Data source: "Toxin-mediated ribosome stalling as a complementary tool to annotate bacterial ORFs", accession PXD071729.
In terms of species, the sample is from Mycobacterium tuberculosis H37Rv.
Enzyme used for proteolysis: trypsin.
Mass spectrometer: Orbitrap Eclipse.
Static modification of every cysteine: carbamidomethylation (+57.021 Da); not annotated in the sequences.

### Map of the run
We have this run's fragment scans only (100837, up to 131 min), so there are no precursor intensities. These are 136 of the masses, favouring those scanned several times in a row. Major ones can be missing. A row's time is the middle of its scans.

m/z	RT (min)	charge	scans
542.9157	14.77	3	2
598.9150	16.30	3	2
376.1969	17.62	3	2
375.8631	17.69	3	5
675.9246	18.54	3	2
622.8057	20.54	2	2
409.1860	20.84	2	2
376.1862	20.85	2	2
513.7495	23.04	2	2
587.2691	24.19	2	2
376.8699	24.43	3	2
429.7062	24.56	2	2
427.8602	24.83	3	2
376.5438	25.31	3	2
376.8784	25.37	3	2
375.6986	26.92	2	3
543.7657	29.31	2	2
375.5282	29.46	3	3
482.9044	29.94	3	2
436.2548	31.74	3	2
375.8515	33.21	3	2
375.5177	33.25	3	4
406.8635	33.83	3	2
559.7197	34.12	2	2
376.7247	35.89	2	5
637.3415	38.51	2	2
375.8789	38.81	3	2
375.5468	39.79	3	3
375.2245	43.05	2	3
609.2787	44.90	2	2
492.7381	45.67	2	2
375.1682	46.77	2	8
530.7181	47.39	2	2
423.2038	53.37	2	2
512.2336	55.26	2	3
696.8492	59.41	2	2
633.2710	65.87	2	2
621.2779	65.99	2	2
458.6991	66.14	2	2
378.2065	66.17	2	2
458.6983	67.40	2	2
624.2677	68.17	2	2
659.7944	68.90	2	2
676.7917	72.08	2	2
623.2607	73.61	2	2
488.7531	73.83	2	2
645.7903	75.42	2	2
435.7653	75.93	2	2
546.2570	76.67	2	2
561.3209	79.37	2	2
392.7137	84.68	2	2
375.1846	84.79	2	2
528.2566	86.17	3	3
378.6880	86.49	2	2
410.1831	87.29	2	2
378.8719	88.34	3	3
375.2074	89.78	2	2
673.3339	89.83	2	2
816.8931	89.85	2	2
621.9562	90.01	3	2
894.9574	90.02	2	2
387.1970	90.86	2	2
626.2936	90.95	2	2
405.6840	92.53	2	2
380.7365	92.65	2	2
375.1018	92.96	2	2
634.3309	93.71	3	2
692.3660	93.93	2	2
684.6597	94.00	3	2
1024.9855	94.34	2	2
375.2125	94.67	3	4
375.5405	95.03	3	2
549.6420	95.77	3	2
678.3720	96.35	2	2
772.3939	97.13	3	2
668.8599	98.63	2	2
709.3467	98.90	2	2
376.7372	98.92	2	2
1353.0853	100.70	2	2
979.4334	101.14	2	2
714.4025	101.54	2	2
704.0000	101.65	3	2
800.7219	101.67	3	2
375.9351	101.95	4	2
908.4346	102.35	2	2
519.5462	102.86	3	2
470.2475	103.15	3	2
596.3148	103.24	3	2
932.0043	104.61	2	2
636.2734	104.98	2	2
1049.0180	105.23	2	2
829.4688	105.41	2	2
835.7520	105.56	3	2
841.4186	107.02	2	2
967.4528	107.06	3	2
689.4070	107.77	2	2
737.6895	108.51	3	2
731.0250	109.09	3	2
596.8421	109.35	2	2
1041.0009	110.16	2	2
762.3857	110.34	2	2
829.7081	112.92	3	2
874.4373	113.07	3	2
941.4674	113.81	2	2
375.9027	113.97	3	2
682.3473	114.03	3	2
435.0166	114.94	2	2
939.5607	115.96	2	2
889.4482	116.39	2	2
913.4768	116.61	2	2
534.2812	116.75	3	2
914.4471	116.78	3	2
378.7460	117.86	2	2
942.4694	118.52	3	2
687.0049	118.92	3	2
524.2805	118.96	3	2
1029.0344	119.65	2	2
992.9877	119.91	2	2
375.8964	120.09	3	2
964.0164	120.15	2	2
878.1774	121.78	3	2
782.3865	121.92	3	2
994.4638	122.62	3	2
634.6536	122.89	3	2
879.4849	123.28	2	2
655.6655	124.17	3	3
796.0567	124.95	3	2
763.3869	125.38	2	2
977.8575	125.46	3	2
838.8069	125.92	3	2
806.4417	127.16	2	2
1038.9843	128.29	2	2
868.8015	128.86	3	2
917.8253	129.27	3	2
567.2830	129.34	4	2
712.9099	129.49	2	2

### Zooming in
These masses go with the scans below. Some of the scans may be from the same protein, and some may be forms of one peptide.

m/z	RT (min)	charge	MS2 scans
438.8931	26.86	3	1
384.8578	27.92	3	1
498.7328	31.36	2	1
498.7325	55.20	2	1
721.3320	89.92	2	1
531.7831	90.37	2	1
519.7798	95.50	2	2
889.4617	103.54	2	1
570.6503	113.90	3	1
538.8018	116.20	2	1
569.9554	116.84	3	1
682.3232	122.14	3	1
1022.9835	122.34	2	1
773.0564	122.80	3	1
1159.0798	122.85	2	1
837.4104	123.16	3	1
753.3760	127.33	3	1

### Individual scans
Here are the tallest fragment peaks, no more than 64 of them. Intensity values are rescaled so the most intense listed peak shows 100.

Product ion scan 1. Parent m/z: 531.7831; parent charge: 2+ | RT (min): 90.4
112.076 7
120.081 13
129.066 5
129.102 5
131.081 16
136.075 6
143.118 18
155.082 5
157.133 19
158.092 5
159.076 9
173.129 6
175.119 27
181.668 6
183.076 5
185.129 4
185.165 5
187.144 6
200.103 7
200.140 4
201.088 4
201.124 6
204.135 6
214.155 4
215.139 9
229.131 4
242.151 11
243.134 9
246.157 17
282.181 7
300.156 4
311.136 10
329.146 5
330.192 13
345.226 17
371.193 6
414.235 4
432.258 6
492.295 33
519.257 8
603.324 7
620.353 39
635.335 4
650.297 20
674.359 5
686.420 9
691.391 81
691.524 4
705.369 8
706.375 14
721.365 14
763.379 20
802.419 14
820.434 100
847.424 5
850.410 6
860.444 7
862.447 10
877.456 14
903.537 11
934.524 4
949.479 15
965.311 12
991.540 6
Top candidate: ISVLMTENR
Certainty: 0.99
Protein: Conserved protein (Rv2406c, P71737)
Peaks accounted for: 175.119 [y1 +R] | 519.257 [y4 +TEN] | 650.297 [y5 +M] | 763.379 [y6 +L] | 862.447 [y7 +V] | 949.479 [y8 +S] | 201.124 [b2 +IS] | 158.092 [y1-NH3] | 282.181 [b3-H2O] | 173.129 [a2]
Probable co-eluting peptide: AGIEAQFVAR (2+, m/z 531.29): 129.066 [b2] | 242.151 [b3] | 246.157 [y2] | 345.226 [y3] | 371.193 [b4] | 492.295 [y4] | 620.353 [y5] | 691.391 [y6] | 820.434 [y7]

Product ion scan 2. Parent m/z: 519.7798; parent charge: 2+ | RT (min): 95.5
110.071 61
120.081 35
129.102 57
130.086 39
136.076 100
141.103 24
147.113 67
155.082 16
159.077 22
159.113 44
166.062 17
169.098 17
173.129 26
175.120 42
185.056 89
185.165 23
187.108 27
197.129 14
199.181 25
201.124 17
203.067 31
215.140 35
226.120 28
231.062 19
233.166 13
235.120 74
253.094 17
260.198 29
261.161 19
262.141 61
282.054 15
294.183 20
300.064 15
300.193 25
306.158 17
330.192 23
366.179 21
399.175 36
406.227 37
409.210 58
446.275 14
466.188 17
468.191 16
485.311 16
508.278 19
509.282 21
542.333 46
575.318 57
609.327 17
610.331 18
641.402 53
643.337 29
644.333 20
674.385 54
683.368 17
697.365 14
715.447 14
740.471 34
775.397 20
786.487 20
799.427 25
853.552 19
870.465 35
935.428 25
Top candidate: APAGVMISHR
Certainty: 0.90
Protein: Putative fatty-acid--CoA ligase FadD21 (fadD21, P9WQ49)
Peaks accounted for: 175.120 [y1 +R] | 643.337 [y5] | 799.427 [y7 +GV] | 870.465 [y8 +A] | 169.098 [b2 +AP] | 141.103 [a2] | 110.071 [Imm-H]
Probable co-eluting peptide: SVIVVGPQLK (2+, m/z 520.33): 147.113 [y1] | 187.108 [b2] | 260.198 [y2] | 300.193 [b3] | 485.311 [y4] | 542.333 [y5] | 641.402 [y6] | 740.471 [y7] | 853.552 [y8]

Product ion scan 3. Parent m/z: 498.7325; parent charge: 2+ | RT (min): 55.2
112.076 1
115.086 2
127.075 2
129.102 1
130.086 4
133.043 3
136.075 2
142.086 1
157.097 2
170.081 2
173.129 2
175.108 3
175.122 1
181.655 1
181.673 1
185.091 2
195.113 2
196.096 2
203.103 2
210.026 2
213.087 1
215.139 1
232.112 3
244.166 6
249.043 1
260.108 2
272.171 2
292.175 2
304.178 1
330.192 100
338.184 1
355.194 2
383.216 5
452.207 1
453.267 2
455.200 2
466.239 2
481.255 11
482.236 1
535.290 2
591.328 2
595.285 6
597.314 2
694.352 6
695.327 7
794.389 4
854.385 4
Top candidate: AACVEQYR
Certainty: 0.90
Protein: Putative fatty-acid--CoA ligase FadD21 (fadD21, P9WQ49)
Peaks accounted for: 175.122 [y1 +R] | 338.184 [y2 +Y] | 466.239 [y3 +Q] | 595.285 [y4 +E] | 694.352 [y5 +V] | 854.385 [y6 +C] | 115.086 [a2] | 133.043 [Imm-C(cam)] | 136.075 [Imm-Y]

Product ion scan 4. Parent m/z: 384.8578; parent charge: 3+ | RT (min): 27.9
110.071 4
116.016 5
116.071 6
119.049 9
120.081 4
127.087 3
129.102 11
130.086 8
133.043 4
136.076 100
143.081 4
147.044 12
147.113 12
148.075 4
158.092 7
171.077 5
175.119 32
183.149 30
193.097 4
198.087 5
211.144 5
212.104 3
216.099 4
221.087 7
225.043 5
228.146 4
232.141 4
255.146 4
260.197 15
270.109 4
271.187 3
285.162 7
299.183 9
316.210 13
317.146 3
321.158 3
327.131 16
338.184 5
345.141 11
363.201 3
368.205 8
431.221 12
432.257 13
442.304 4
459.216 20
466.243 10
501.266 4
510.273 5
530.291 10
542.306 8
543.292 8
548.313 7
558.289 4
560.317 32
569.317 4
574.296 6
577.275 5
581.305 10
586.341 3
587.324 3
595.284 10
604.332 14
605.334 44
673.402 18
Against scan 3, the neutral mass is about 156.10 Da heavier. Recurring here: scan 3's y1, y2, y3 and y4.
Top candidate: RAACVEQYR
Certainty: 0.99
Protein: Putative fatty-acid--CoA ligase FadD21 (fadD21, P9WQ49)
Peaks accounted for: 175.119 [y1 +R] | 338.184 [y2 +Y] | 466.243 [y3 +Q] | 595.284 [y4 +E] | 228.146 [b2 +RA] | 299.183 [b3 +A] | 459.216 [b4 +C] | 558.289 [b5 +V] | 158.092 [y1-NH3] | 321.158 [y2-NH3] | 577.275 [y4-H2O] | 271.187 [a3] | 431.221 [a4] | 530.291 [a5] | 133.043 [Imm-C(cam)] | 136.076 [Imm-Y]

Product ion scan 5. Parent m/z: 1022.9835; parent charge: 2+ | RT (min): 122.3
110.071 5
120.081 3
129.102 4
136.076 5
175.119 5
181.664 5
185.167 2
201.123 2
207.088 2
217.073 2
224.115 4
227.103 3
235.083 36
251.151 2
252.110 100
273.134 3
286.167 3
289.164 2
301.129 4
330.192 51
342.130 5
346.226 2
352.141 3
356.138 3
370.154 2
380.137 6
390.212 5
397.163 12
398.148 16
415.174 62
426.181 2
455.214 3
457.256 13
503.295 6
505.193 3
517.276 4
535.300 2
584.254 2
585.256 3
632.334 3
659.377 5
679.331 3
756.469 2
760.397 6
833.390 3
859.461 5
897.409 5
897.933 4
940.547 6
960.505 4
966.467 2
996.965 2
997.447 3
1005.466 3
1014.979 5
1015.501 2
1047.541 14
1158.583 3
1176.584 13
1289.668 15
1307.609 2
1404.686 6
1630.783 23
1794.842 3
Top candidate: NHYPEDIESTVQEITGGR
Certainty: 0.99
Protein: Putative fatty-acid--CoA ligase FadD21 (fadD21, P9WQ49)
Peaks accounted for: 175.119 [y1 +R] | 289.164 [y3 +GG] | 390.212 [y4 +T] | 503.295 [y5 +I] | 632.334 [y6 +E] | 760.397 [y7 +Q] | 859.461 [y8 +V] | 960.505 [y9 +T] | 1047.541 [y10 +S] | 1176.584 [y11 +E] | 1289.668 [y12 +I] | 1404.686 [y13 +D] | 1630.783 [y15 +PE] | 252.110 [b2 +NH] | 415.174 [b3 +Y] | 1158.583 [y11-H2O] | 235.083 [b2-NH3] | 397.163 [b3-H2O] | 398.148 [b3-NH3] | 224.115 [a2] | 201.123 [int TV] | 227.103 [int PE] | 273.134 [int HY-CO] | 301.129 [int HY] | 342.130 [int PED] | 455.214 [int PEDI] | 505.193 [int YPED] | 584.254 [int PEDIE] | 110.071 [Imm-H] | 136.076 [Imm-Y]

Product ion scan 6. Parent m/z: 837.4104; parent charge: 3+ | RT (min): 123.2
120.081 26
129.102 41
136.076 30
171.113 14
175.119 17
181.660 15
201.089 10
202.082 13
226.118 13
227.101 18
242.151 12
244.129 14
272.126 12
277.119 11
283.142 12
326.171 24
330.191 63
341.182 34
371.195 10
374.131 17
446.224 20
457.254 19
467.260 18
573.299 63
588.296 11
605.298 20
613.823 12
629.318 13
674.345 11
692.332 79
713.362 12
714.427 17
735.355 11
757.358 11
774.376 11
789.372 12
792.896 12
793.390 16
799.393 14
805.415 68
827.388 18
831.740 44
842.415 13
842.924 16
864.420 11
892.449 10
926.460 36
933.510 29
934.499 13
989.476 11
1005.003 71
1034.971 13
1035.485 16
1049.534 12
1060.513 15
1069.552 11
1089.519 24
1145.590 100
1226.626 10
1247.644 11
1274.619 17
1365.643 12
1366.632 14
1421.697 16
Top candidate: NSGDKPEVVYFEPDKLSTGSANR
Certainty: 0.99
Protein: Putative fatty-acid--CoA ligase FadD21 (fadD21, P9WQ49)
Peaks accounted for: 175.119 [y1 +R] | 605.298 [y6] | 692.332 [y7 +S] | 805.415 [y8 +L] | 933.510 [y9 +K] | 467.260 [y9^2+] | 1145.590 [y11 +PD] | 573.299 [y11^2+] | 1421.697 [y13 +FE] | 842.415 [y15^2+ +VY] | 1005.003 [y18^2+ +PEV] | 202.082 [b2 +NS] | 374.131 [b4 +GD] | 827.388 [b8] | 926.460 [b9 +V] | 1089.519 [b10 +Y] | 1365.643 [b12 +FE] | 799.393 [a8] | 831.740 [precursor-NH3^3+] | 227.101 [int PE] | 244.129 [int DK] | 277.119 [int FE] | 326.171 [int PEV] | 341.182 [int DKP] | 120.081 [Imm-F] | 136.076 [Imm-Y]

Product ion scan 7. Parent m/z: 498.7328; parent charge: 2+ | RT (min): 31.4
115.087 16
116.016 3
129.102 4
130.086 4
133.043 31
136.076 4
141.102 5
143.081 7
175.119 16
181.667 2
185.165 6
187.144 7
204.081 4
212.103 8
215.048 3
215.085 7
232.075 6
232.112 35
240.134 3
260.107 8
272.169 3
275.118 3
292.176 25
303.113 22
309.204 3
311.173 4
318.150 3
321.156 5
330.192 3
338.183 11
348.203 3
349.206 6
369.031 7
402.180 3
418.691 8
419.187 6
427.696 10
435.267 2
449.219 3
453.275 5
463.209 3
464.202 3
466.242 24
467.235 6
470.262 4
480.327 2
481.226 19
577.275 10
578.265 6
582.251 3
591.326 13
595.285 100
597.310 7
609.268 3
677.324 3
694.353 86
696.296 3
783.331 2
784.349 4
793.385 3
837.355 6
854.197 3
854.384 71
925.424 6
The same precursor as scan 3, but 24 min earlier. Recurring here: scan 3's y1, y2, y3, y4, y5 and y6.
Top candidate: AACVEQYR
Certainty: 0.99
Protein: Putative fatty-acid--CoA ligase FadD21 (fadD21, P9WQ49)
Peaks accounted for: 175.119 [y1 +R] | 338.183 [y2 +Y] | 466.242 [y3 +Q] | 595.285 [y4 +E] | 694.353 [y5 +V] | 854.384 [y6 +C] | 427.696 [y6^2+] | 925.424 [y7 +A] | 463.209 [y7^2+] | 143.081 [b2 +AA] | 303.113 [b3 +C] | 402.180 [b4 +V] | 321.156 [y2-NH3] | 449.219 [y3-NH3] | 577.275 [y4-H2O] | 677.324 [y5-NH3] | 837.355 [y6-NH3] | 418.691 [y6-H2O^2+] | 419.187 [y6-NH3^2+] | 115.087 [a2] | 275.118 [a3] | 204.081 [int AC-CO] | 232.075 [int AC] | 232.112 [int CV-CO] | 260.107 [int CV] | 133.043 [Imm-C(cam)] | 136.076 [Imm-Y]

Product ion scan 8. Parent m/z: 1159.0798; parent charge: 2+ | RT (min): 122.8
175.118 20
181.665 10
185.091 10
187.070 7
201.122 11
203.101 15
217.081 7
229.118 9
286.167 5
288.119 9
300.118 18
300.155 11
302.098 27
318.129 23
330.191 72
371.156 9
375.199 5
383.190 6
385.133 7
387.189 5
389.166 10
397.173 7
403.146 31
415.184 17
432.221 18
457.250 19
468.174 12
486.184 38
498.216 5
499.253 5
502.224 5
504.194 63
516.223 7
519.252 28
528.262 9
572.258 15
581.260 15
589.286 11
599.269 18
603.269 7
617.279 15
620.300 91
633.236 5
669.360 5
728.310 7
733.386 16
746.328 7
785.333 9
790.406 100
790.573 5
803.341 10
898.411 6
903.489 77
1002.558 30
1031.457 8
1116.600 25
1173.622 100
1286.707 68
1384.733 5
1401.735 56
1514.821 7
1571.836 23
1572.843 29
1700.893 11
Top candidate: TTDADIEGLDLGNVLGITSGAER
Certainty: 0.99
Protein: Putative fatty-acid--CoA ligase FadD21 (fadD21, P9WQ49)
Peaks accounted for: 175.118 [y1 +R] | 375.199 [y3 +AE] | 432.221 [y4 +G] | 519.252 [y5 +S] | 620.300 [y6 +T] | 733.386 [y7 +I] | 790.406 [y8 +G] | 903.489 [y9 +L] | 1002.558 [y10 +V] | 1116.600 [y11 +N] | 1173.622 [y12 +G] | 1286.707 [y13 +L] | 1401.735 [y14 +D] | 1514.821 [y15 +L] | 1571.836 [y16 +G] | 1700.893 [y17 +E] | 203.101 [b2 +TT] | 318.129 [b3 +D] | 389.166 [b4 +A] | 504.194 [b5 +D] | 617.279 [b6 +I] | 746.328 [b7 +E] | 803.341 [b8 +G] | 1031.457 [b10 +LD] | 502.224 [y5-NH3] | 603.269 [y6-NH3] | 185.091 [b2-H2O] | 300.118 [b3-H2O] | 371.156 [b4-H2O] | 486.184 [b5-H2O] | 599.269 [b6-H2O] | 728.310 [b7-H2O] | 785.333 [b8-H2O] | 898.411 [b9-H2O] | 589.286 [a6] | 187.070 [int DA] | 201.122 [int DI-CO] | 217.081 [int TD] | 229.118 [int DI] | 288.119 [int TDA] | 300.155 [int ADI] | 302.098 [int DAD] | 403.146 [int TDAD] | 415.184 [int DADI] | 1572.843 [y16 13C]

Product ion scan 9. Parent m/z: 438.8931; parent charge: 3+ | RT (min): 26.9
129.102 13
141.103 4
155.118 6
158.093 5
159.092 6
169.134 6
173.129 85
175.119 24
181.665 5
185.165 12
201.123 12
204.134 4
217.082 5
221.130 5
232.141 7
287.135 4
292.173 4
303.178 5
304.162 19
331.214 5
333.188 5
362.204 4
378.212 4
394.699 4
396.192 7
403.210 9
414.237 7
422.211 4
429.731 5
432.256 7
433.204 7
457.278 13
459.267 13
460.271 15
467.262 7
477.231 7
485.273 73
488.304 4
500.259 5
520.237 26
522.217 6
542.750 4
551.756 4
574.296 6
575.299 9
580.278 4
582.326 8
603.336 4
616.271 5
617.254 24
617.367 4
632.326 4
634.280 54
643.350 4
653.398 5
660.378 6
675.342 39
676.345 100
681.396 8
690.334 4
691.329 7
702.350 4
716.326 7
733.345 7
Top candidate: KVGEAPVNSEER
Certainty: 0.99
Protein: Uncharacterized protein Rv2633c (Rv2633c, P9WL59)
Peaks accounted for: 175.119 [y1 +R] | 304.162 [y2 +E] | 433.204 [y3 +E] | 520.237 [y4 +S] | 634.280 [y5 +N] | 733.345 [y6 +V] | 414.237 [b4] | 485.273 [b5 +A] | 582.326 [b6 +P] | 681.396 [b7 +V] | 158.093 [y1-NH3] | 287.135 [y2-NH3] | 616.271 [y5-H2O] | 617.254 [y5-NH3] | 716.326 [y6-NH3] | 467.262 [b5-H2O] | 457.278 [a5] | 653.398 [a7]

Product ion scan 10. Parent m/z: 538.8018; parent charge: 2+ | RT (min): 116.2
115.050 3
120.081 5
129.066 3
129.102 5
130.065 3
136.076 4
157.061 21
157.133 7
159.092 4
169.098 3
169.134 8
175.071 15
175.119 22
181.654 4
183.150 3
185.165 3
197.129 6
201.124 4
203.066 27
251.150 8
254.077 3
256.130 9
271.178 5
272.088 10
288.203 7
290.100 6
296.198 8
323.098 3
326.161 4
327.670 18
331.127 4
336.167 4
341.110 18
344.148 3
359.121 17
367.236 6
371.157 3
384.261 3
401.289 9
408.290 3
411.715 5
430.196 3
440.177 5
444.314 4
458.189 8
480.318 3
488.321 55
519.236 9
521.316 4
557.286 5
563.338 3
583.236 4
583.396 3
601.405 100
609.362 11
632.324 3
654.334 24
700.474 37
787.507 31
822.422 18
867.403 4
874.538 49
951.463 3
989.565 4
Top candidate: SDSSVLSLLR
Certainty: 0.99
Protein: Putative fatty-acid--CoA ligase FadD21 (fadD21, P9WQ49)
Peaks accounted for: 175.119 [y1 +R] | 288.203 [y2 +L] | 401.289 [y3 +L] | 488.321 [y4 +S] | 601.405 [y5 +L] | 700.474 [y6 +V] | 787.507 [y7 +S] | 874.538 [y8 +S] | 989.565 [y9 +D] | 203.066 [b2 +SD] | 290.100 [b3 +S] | 271.178 [y2-NH3] | 384.261 [y3-NH3] | 583.396 [y5-H2O] | 272.088 [b3-H2O] | 359.121 [b4-H2O] | 458.189 [b5-H2O] | 175.071 [a2] | 201.124 [int LS]
Probable co-eluting peptide: LAPVVALEPAPGTHSR (3+, m/z 538.97): 480.318 [b5] | 654.334 [y6] | 822.422 [y8] | 951.463 [y9]

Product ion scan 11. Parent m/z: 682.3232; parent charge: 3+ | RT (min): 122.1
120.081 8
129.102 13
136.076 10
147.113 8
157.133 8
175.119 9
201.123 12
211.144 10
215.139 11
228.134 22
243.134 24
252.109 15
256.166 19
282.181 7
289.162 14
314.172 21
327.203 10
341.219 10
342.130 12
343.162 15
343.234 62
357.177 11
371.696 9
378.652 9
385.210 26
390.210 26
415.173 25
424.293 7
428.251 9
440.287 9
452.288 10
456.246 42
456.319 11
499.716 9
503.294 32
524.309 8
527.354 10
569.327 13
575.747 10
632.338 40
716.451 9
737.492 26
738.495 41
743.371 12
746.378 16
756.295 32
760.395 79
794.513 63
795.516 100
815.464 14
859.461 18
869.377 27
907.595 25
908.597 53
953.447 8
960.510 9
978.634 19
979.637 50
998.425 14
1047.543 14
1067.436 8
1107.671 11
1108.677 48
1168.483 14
Same neutral mass as scan 5, in a different charge state and at about the same time. The peaks in common include scan 5's y3, y4, y5, y6, y7, y8, y9 and y10.
Top candidate: NHYPEDIESTVQEITGGR
Certainty: 0.99
Protein: Putative fatty-acid--CoA ligase FadD21 (fadD21, P9WQ49)
Peaks accounted for: 175.119 [y1 +R] | 289.162 [y3 +GG] | 390.210 [y4 +T] | 503.294 [y5 +I] | 632.338 [y6 +E] | 760.395 [y7 +Q] | 859.461 [y8 +V] | 960.510 [y9 +T] | 1047.543 [y10 +S] | 252.109 [b2 +NH] | 415.173 [b3 +Y] | 756.295 [b6 +PED] | 378.652 [b6^2+] | 869.377 [b7 +I] | 998.425 [b8 +E] | 499.716 [b8^2+] | 743.371 [y7-NH3] | 371.696 [y7-H2O^2+] | 1067.436 [b9-H2O] | 1168.483 [b10-H2O] | 342.130 [int PED] | 357.177 [int VQE] | 136.076 [Imm-Y]
Probable co-eluting peptide: AAIEALGPIALPVK (2+, m/z 681.92): 147.113 [y1] | 256.166 [b3] | 343.234 [y3] | 385.210 [b4] | 456.246 [b5] | 456.319 [y4] | 527.354 [y5] | 569.327 [b6] | 737.492 [y7] | 794.513 [y8] | 907.595 [y9] | 978.634 [y10] | 1107.671 [y11]

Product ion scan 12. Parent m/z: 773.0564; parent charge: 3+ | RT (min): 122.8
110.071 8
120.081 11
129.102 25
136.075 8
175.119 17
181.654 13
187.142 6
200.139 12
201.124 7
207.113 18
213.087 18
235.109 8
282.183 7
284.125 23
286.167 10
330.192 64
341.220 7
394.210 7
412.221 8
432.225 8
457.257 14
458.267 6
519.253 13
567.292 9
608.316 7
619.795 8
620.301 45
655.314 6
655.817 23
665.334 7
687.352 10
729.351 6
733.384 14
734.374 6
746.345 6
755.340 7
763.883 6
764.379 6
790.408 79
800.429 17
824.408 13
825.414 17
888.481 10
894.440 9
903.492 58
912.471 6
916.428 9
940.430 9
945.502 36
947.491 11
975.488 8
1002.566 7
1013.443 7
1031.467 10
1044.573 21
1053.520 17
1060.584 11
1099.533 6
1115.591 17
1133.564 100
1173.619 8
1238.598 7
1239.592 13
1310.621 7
Same neutral mass as scan 8, at another charge and at about the same time. Recurring here: that scan's y4, y5, y6, y7, y8, y9, y10 and y12.
Top candidate: TTDADIEGLDLGNVLGITSGAER
Certainty: 0.99
Protein: Putative fatty-acid--CoA ligase FadD21 (fadD21, P9WQ49)
Peaks accounted for: 175.119 [y1 +R] | 432.225 [y4 +GAE] | 519.253 [y5 +S] | 620.301 [y6 +T] | 733.384 [y7 +I] | 790.408 [y8 +G] | 903.492 [y9 +L] | 1002.566 [y10 +V] | 1173.619 [y12 +GN] | 916.428 [b9] | 1013.443 [b10-H2O]

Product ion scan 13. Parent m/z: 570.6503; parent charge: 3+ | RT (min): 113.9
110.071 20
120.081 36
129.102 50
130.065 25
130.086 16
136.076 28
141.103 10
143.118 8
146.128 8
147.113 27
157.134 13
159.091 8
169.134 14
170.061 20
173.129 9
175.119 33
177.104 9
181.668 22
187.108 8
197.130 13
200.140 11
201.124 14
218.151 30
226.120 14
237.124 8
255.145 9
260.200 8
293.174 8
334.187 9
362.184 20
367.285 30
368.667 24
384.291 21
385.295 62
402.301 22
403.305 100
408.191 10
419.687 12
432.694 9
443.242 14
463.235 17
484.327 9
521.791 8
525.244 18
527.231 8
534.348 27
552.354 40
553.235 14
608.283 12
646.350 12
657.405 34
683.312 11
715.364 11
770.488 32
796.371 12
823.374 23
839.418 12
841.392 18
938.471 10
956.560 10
Top candidate: (pyro)-QLHTYGASVLSRPVAK
Certainty: 0.99
Protein: Conserved protein (Rv2406c, P71737)
Peaks accounted for: 147.113 [y1 +K] | 218.151 [y2 +A] | 657.405 [y6] | 770.488 [y7 +L] | 362.184 [b3 +(pyro)-QLH] | 463.235 [b4 +T] | 683.312 [b6 +YG] | 841.392 [b8 +AS] | 129.102 [y1-H2O] | 130.086 [y1-NH3] | 200.140 [y2-H2O] | 201.124 [y2-NH3] | 608.283 [b5-H2O] | 823.374 [b8-H2O] | 197.130 [a2] | 334.187 [a3] | 110.071 [Imm-H] | 136.076 [Imm-Y]

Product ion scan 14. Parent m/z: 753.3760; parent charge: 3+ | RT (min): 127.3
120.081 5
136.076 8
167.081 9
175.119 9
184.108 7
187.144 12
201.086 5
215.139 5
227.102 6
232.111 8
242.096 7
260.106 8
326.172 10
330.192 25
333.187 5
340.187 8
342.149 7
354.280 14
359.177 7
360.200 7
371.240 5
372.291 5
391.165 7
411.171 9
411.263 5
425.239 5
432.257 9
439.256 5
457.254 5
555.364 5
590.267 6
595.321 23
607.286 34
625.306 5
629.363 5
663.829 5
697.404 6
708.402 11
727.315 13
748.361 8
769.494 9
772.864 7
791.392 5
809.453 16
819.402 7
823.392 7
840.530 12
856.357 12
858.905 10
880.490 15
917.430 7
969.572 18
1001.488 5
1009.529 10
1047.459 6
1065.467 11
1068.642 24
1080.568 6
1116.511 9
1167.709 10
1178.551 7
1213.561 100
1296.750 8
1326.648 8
Top candidate: EDM(ox)IRPSYGLAEATLYVASR
Certainty: 0.99
Protein: Putative fatty-acid--CoA ligase FadD21 (fadD21, P9WQ49)
Peaks accounted for: 175.119 [y1 +R] | 333.187 [y3 +AS] | 432.257 [y4 +V] | 595.321 [y5 +Y] | 708.402 [y6 +L] | 809.453 [y7 +T] | 880.490 [y8 +A] | 1009.529 [y9 +E] | 1080.568 [y10 +A] | 1065.467 [b9] | 1178.551 [b10 +L] | 1047.459 [b9-H2O] | 823.392 [b15-H2O^2+] | 136.076 [Imm-Y]
Probable co-eluting peptide: QMVSVATAM(ox)IPFLEHDDANR (3+, m/z 754.36): 260.106 [b2] | 359.177 [b3] | 360.200 [y3] | 727.315 [y6] | 856.357 [y7] | 1116.511 [y9] | 1213.561 [y10] | 1326.648 [y11]

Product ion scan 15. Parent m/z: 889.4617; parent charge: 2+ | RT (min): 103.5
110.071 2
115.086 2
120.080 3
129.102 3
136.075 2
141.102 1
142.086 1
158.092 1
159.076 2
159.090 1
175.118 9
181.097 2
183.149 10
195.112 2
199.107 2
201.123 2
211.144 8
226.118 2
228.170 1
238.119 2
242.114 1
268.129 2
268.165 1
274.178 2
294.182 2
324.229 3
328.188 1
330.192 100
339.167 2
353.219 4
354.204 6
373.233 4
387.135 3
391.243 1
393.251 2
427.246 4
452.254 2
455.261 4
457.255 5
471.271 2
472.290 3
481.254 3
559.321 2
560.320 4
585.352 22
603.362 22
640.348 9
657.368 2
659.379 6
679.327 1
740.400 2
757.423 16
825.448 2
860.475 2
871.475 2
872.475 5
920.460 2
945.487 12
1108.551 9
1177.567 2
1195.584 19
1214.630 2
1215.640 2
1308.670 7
Top candidate: TGTPLLSYGMPTSPTVR
Certainty: 0.99
Protein: Putative fatty-acid--CoA ligase FadD21 (fadD21, P9WQ49)
Peaks accounted for: 175.118 [y1 +R] | 472.290 [y4 +PTV] | 559.321 [y5 +S] | 757.423 [y7 +PT] | 945.487 [y9 +GM] | 1108.551 [y10 +Y] | 1195.584 [y11 +S] | 1308.670 [y12 +L] | 159.076 [b2 +TG] | 158.092 [y1-NH3] | 455.261 [y4-NH3] | 740.400 [y7-NH3] | 1177.567 [y11-H2O] | 242.114 [b3-H2O] | 339.167 [b4-H2O] | 452.254 [b5-H2O] | 324.229 [int PLL] | 136.075 [Imm-Y]

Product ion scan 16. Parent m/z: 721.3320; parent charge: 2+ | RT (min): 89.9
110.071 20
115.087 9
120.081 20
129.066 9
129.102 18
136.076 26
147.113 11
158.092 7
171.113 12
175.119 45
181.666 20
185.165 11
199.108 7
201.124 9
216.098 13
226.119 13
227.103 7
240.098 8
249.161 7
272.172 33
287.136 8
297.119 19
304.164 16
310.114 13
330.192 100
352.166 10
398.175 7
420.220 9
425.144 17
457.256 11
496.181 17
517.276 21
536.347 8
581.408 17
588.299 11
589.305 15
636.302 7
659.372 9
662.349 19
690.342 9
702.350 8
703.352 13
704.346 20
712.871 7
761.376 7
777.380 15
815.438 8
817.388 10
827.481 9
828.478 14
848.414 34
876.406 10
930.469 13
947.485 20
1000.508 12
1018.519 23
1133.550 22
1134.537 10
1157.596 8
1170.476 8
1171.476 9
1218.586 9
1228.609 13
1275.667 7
Top candidate: (pyro)-QQGMSWNTIEHK
Certainty: 0.90
Protein: Probable O-methyltransferase Rv1703c (Rv1703c, L0TAD5)
Peaks accounted for: 147.113 [y1 +K] | 240.098 [b2 +(pyro)-QQ] | 297.119 [b3 +G] | 129.102 [y1-H2O] | 110.071 [Imm-H]

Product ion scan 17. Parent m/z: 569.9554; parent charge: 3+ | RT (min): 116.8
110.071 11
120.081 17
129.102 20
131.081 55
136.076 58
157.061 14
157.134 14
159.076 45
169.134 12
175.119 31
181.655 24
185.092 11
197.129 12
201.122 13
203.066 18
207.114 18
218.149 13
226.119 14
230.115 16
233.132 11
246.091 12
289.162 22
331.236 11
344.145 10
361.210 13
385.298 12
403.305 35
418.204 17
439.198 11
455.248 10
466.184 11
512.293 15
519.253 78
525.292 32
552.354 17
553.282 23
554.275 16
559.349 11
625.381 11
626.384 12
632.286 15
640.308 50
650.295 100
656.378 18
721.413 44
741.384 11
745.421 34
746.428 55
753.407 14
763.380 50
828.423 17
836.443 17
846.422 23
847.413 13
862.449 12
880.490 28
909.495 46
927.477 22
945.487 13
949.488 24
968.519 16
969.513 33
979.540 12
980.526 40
Against scan 1, the neutral mass is about 645.29 Da heavier. Shared peaks include that scan's y1, y4, y5, y6, y7 and y8. Moved by the same mass: scan 1's b2 to 846.422 (b8 here).
Top candidate: SDTVDKISVLMTENR
Certainty: 0.99
Protein: Conserved protein (Rv2406c, P71737)
Peaks accounted for: 175.119 [y1 +R] | 289.162 [y2 +N] | 418.204 [y3 +E] | 519.253 [y4 +T] | 650.295 [y5 +M] | 763.380 [y6 +L] | 862.449 [y7 +V] | 949.488 [y8 +S] | 753.407 [y13^2+] | 203.066 [b2 +SD] | 846.422 [b8] | 945.487 [b9 +V] | 632.286 [y5-H2O] | 741.384 [b7-H2O] | 828.423 [b8-H2O] | 927.477 [b9-H2O]
Probable co-eluting peptide: SAAYWDILAK (2+, m/z 569.30): 159.076 [b2] | 218.149 [y2] | 230.115 [b3] | 331.236 [y3] | 559.349 [y5] | 745.421 [y6]

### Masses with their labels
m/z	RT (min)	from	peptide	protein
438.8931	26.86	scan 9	KVGEAPVNSEER	Rv2633c
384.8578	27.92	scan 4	RAACVEQYR	fadD21
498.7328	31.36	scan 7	AACVEQYR	fadD21
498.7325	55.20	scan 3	AACVEQYR	fadD21
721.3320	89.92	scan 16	(pyro)-QQGMSWNTIEHK	Rv1703c
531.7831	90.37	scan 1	ISVLMTENR	Conserved protein (P71737)
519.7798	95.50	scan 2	APAGVMISHR	fadD21
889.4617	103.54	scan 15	TGTPLLSYGMPTSPTVR	fadD21
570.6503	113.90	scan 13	(pyro)-QLHTYGASVLSRPVAK	Conserved protein (P71737)
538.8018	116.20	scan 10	SDSSVLSLLR	fadD21
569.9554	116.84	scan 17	SDTVDKISVLMTENR	Conserved protein (P71737)
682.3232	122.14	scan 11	NHYPEDIESTVQEITGGR	fadD21
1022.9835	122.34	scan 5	NHYPEDIESTVQEITGGR	fadD21
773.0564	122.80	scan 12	TTDADIEGLDLGNVLGITSGAER	fadD21
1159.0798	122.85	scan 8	TTDADIEGLDLGNVLGITSGAER	fadD21
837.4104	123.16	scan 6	NSGDKPEVVYFEPDKLSTGSANR	fadD21
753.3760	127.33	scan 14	EDM(ox)IRPSYGLAEATLYVASR	fadD21

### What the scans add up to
- Scans 1, 13 and 17: 3 peptides of Conserved protein (Rv2406c, P71737). These scans cover residues 58-73 and 85-99 of its 142 residues.
- Scans 2, 3, 4, 5, 6, 7, 8, 10, 11, 12, 14 and 15: 9 peptides of Putative fatty-acid--CoA ligase FadD21 (fadD21, P9WQ49). These scans cover residues 2-11, 176-185, 279-301, 321-363, 368-384, 470-487 and 561-569 of its 578 residues.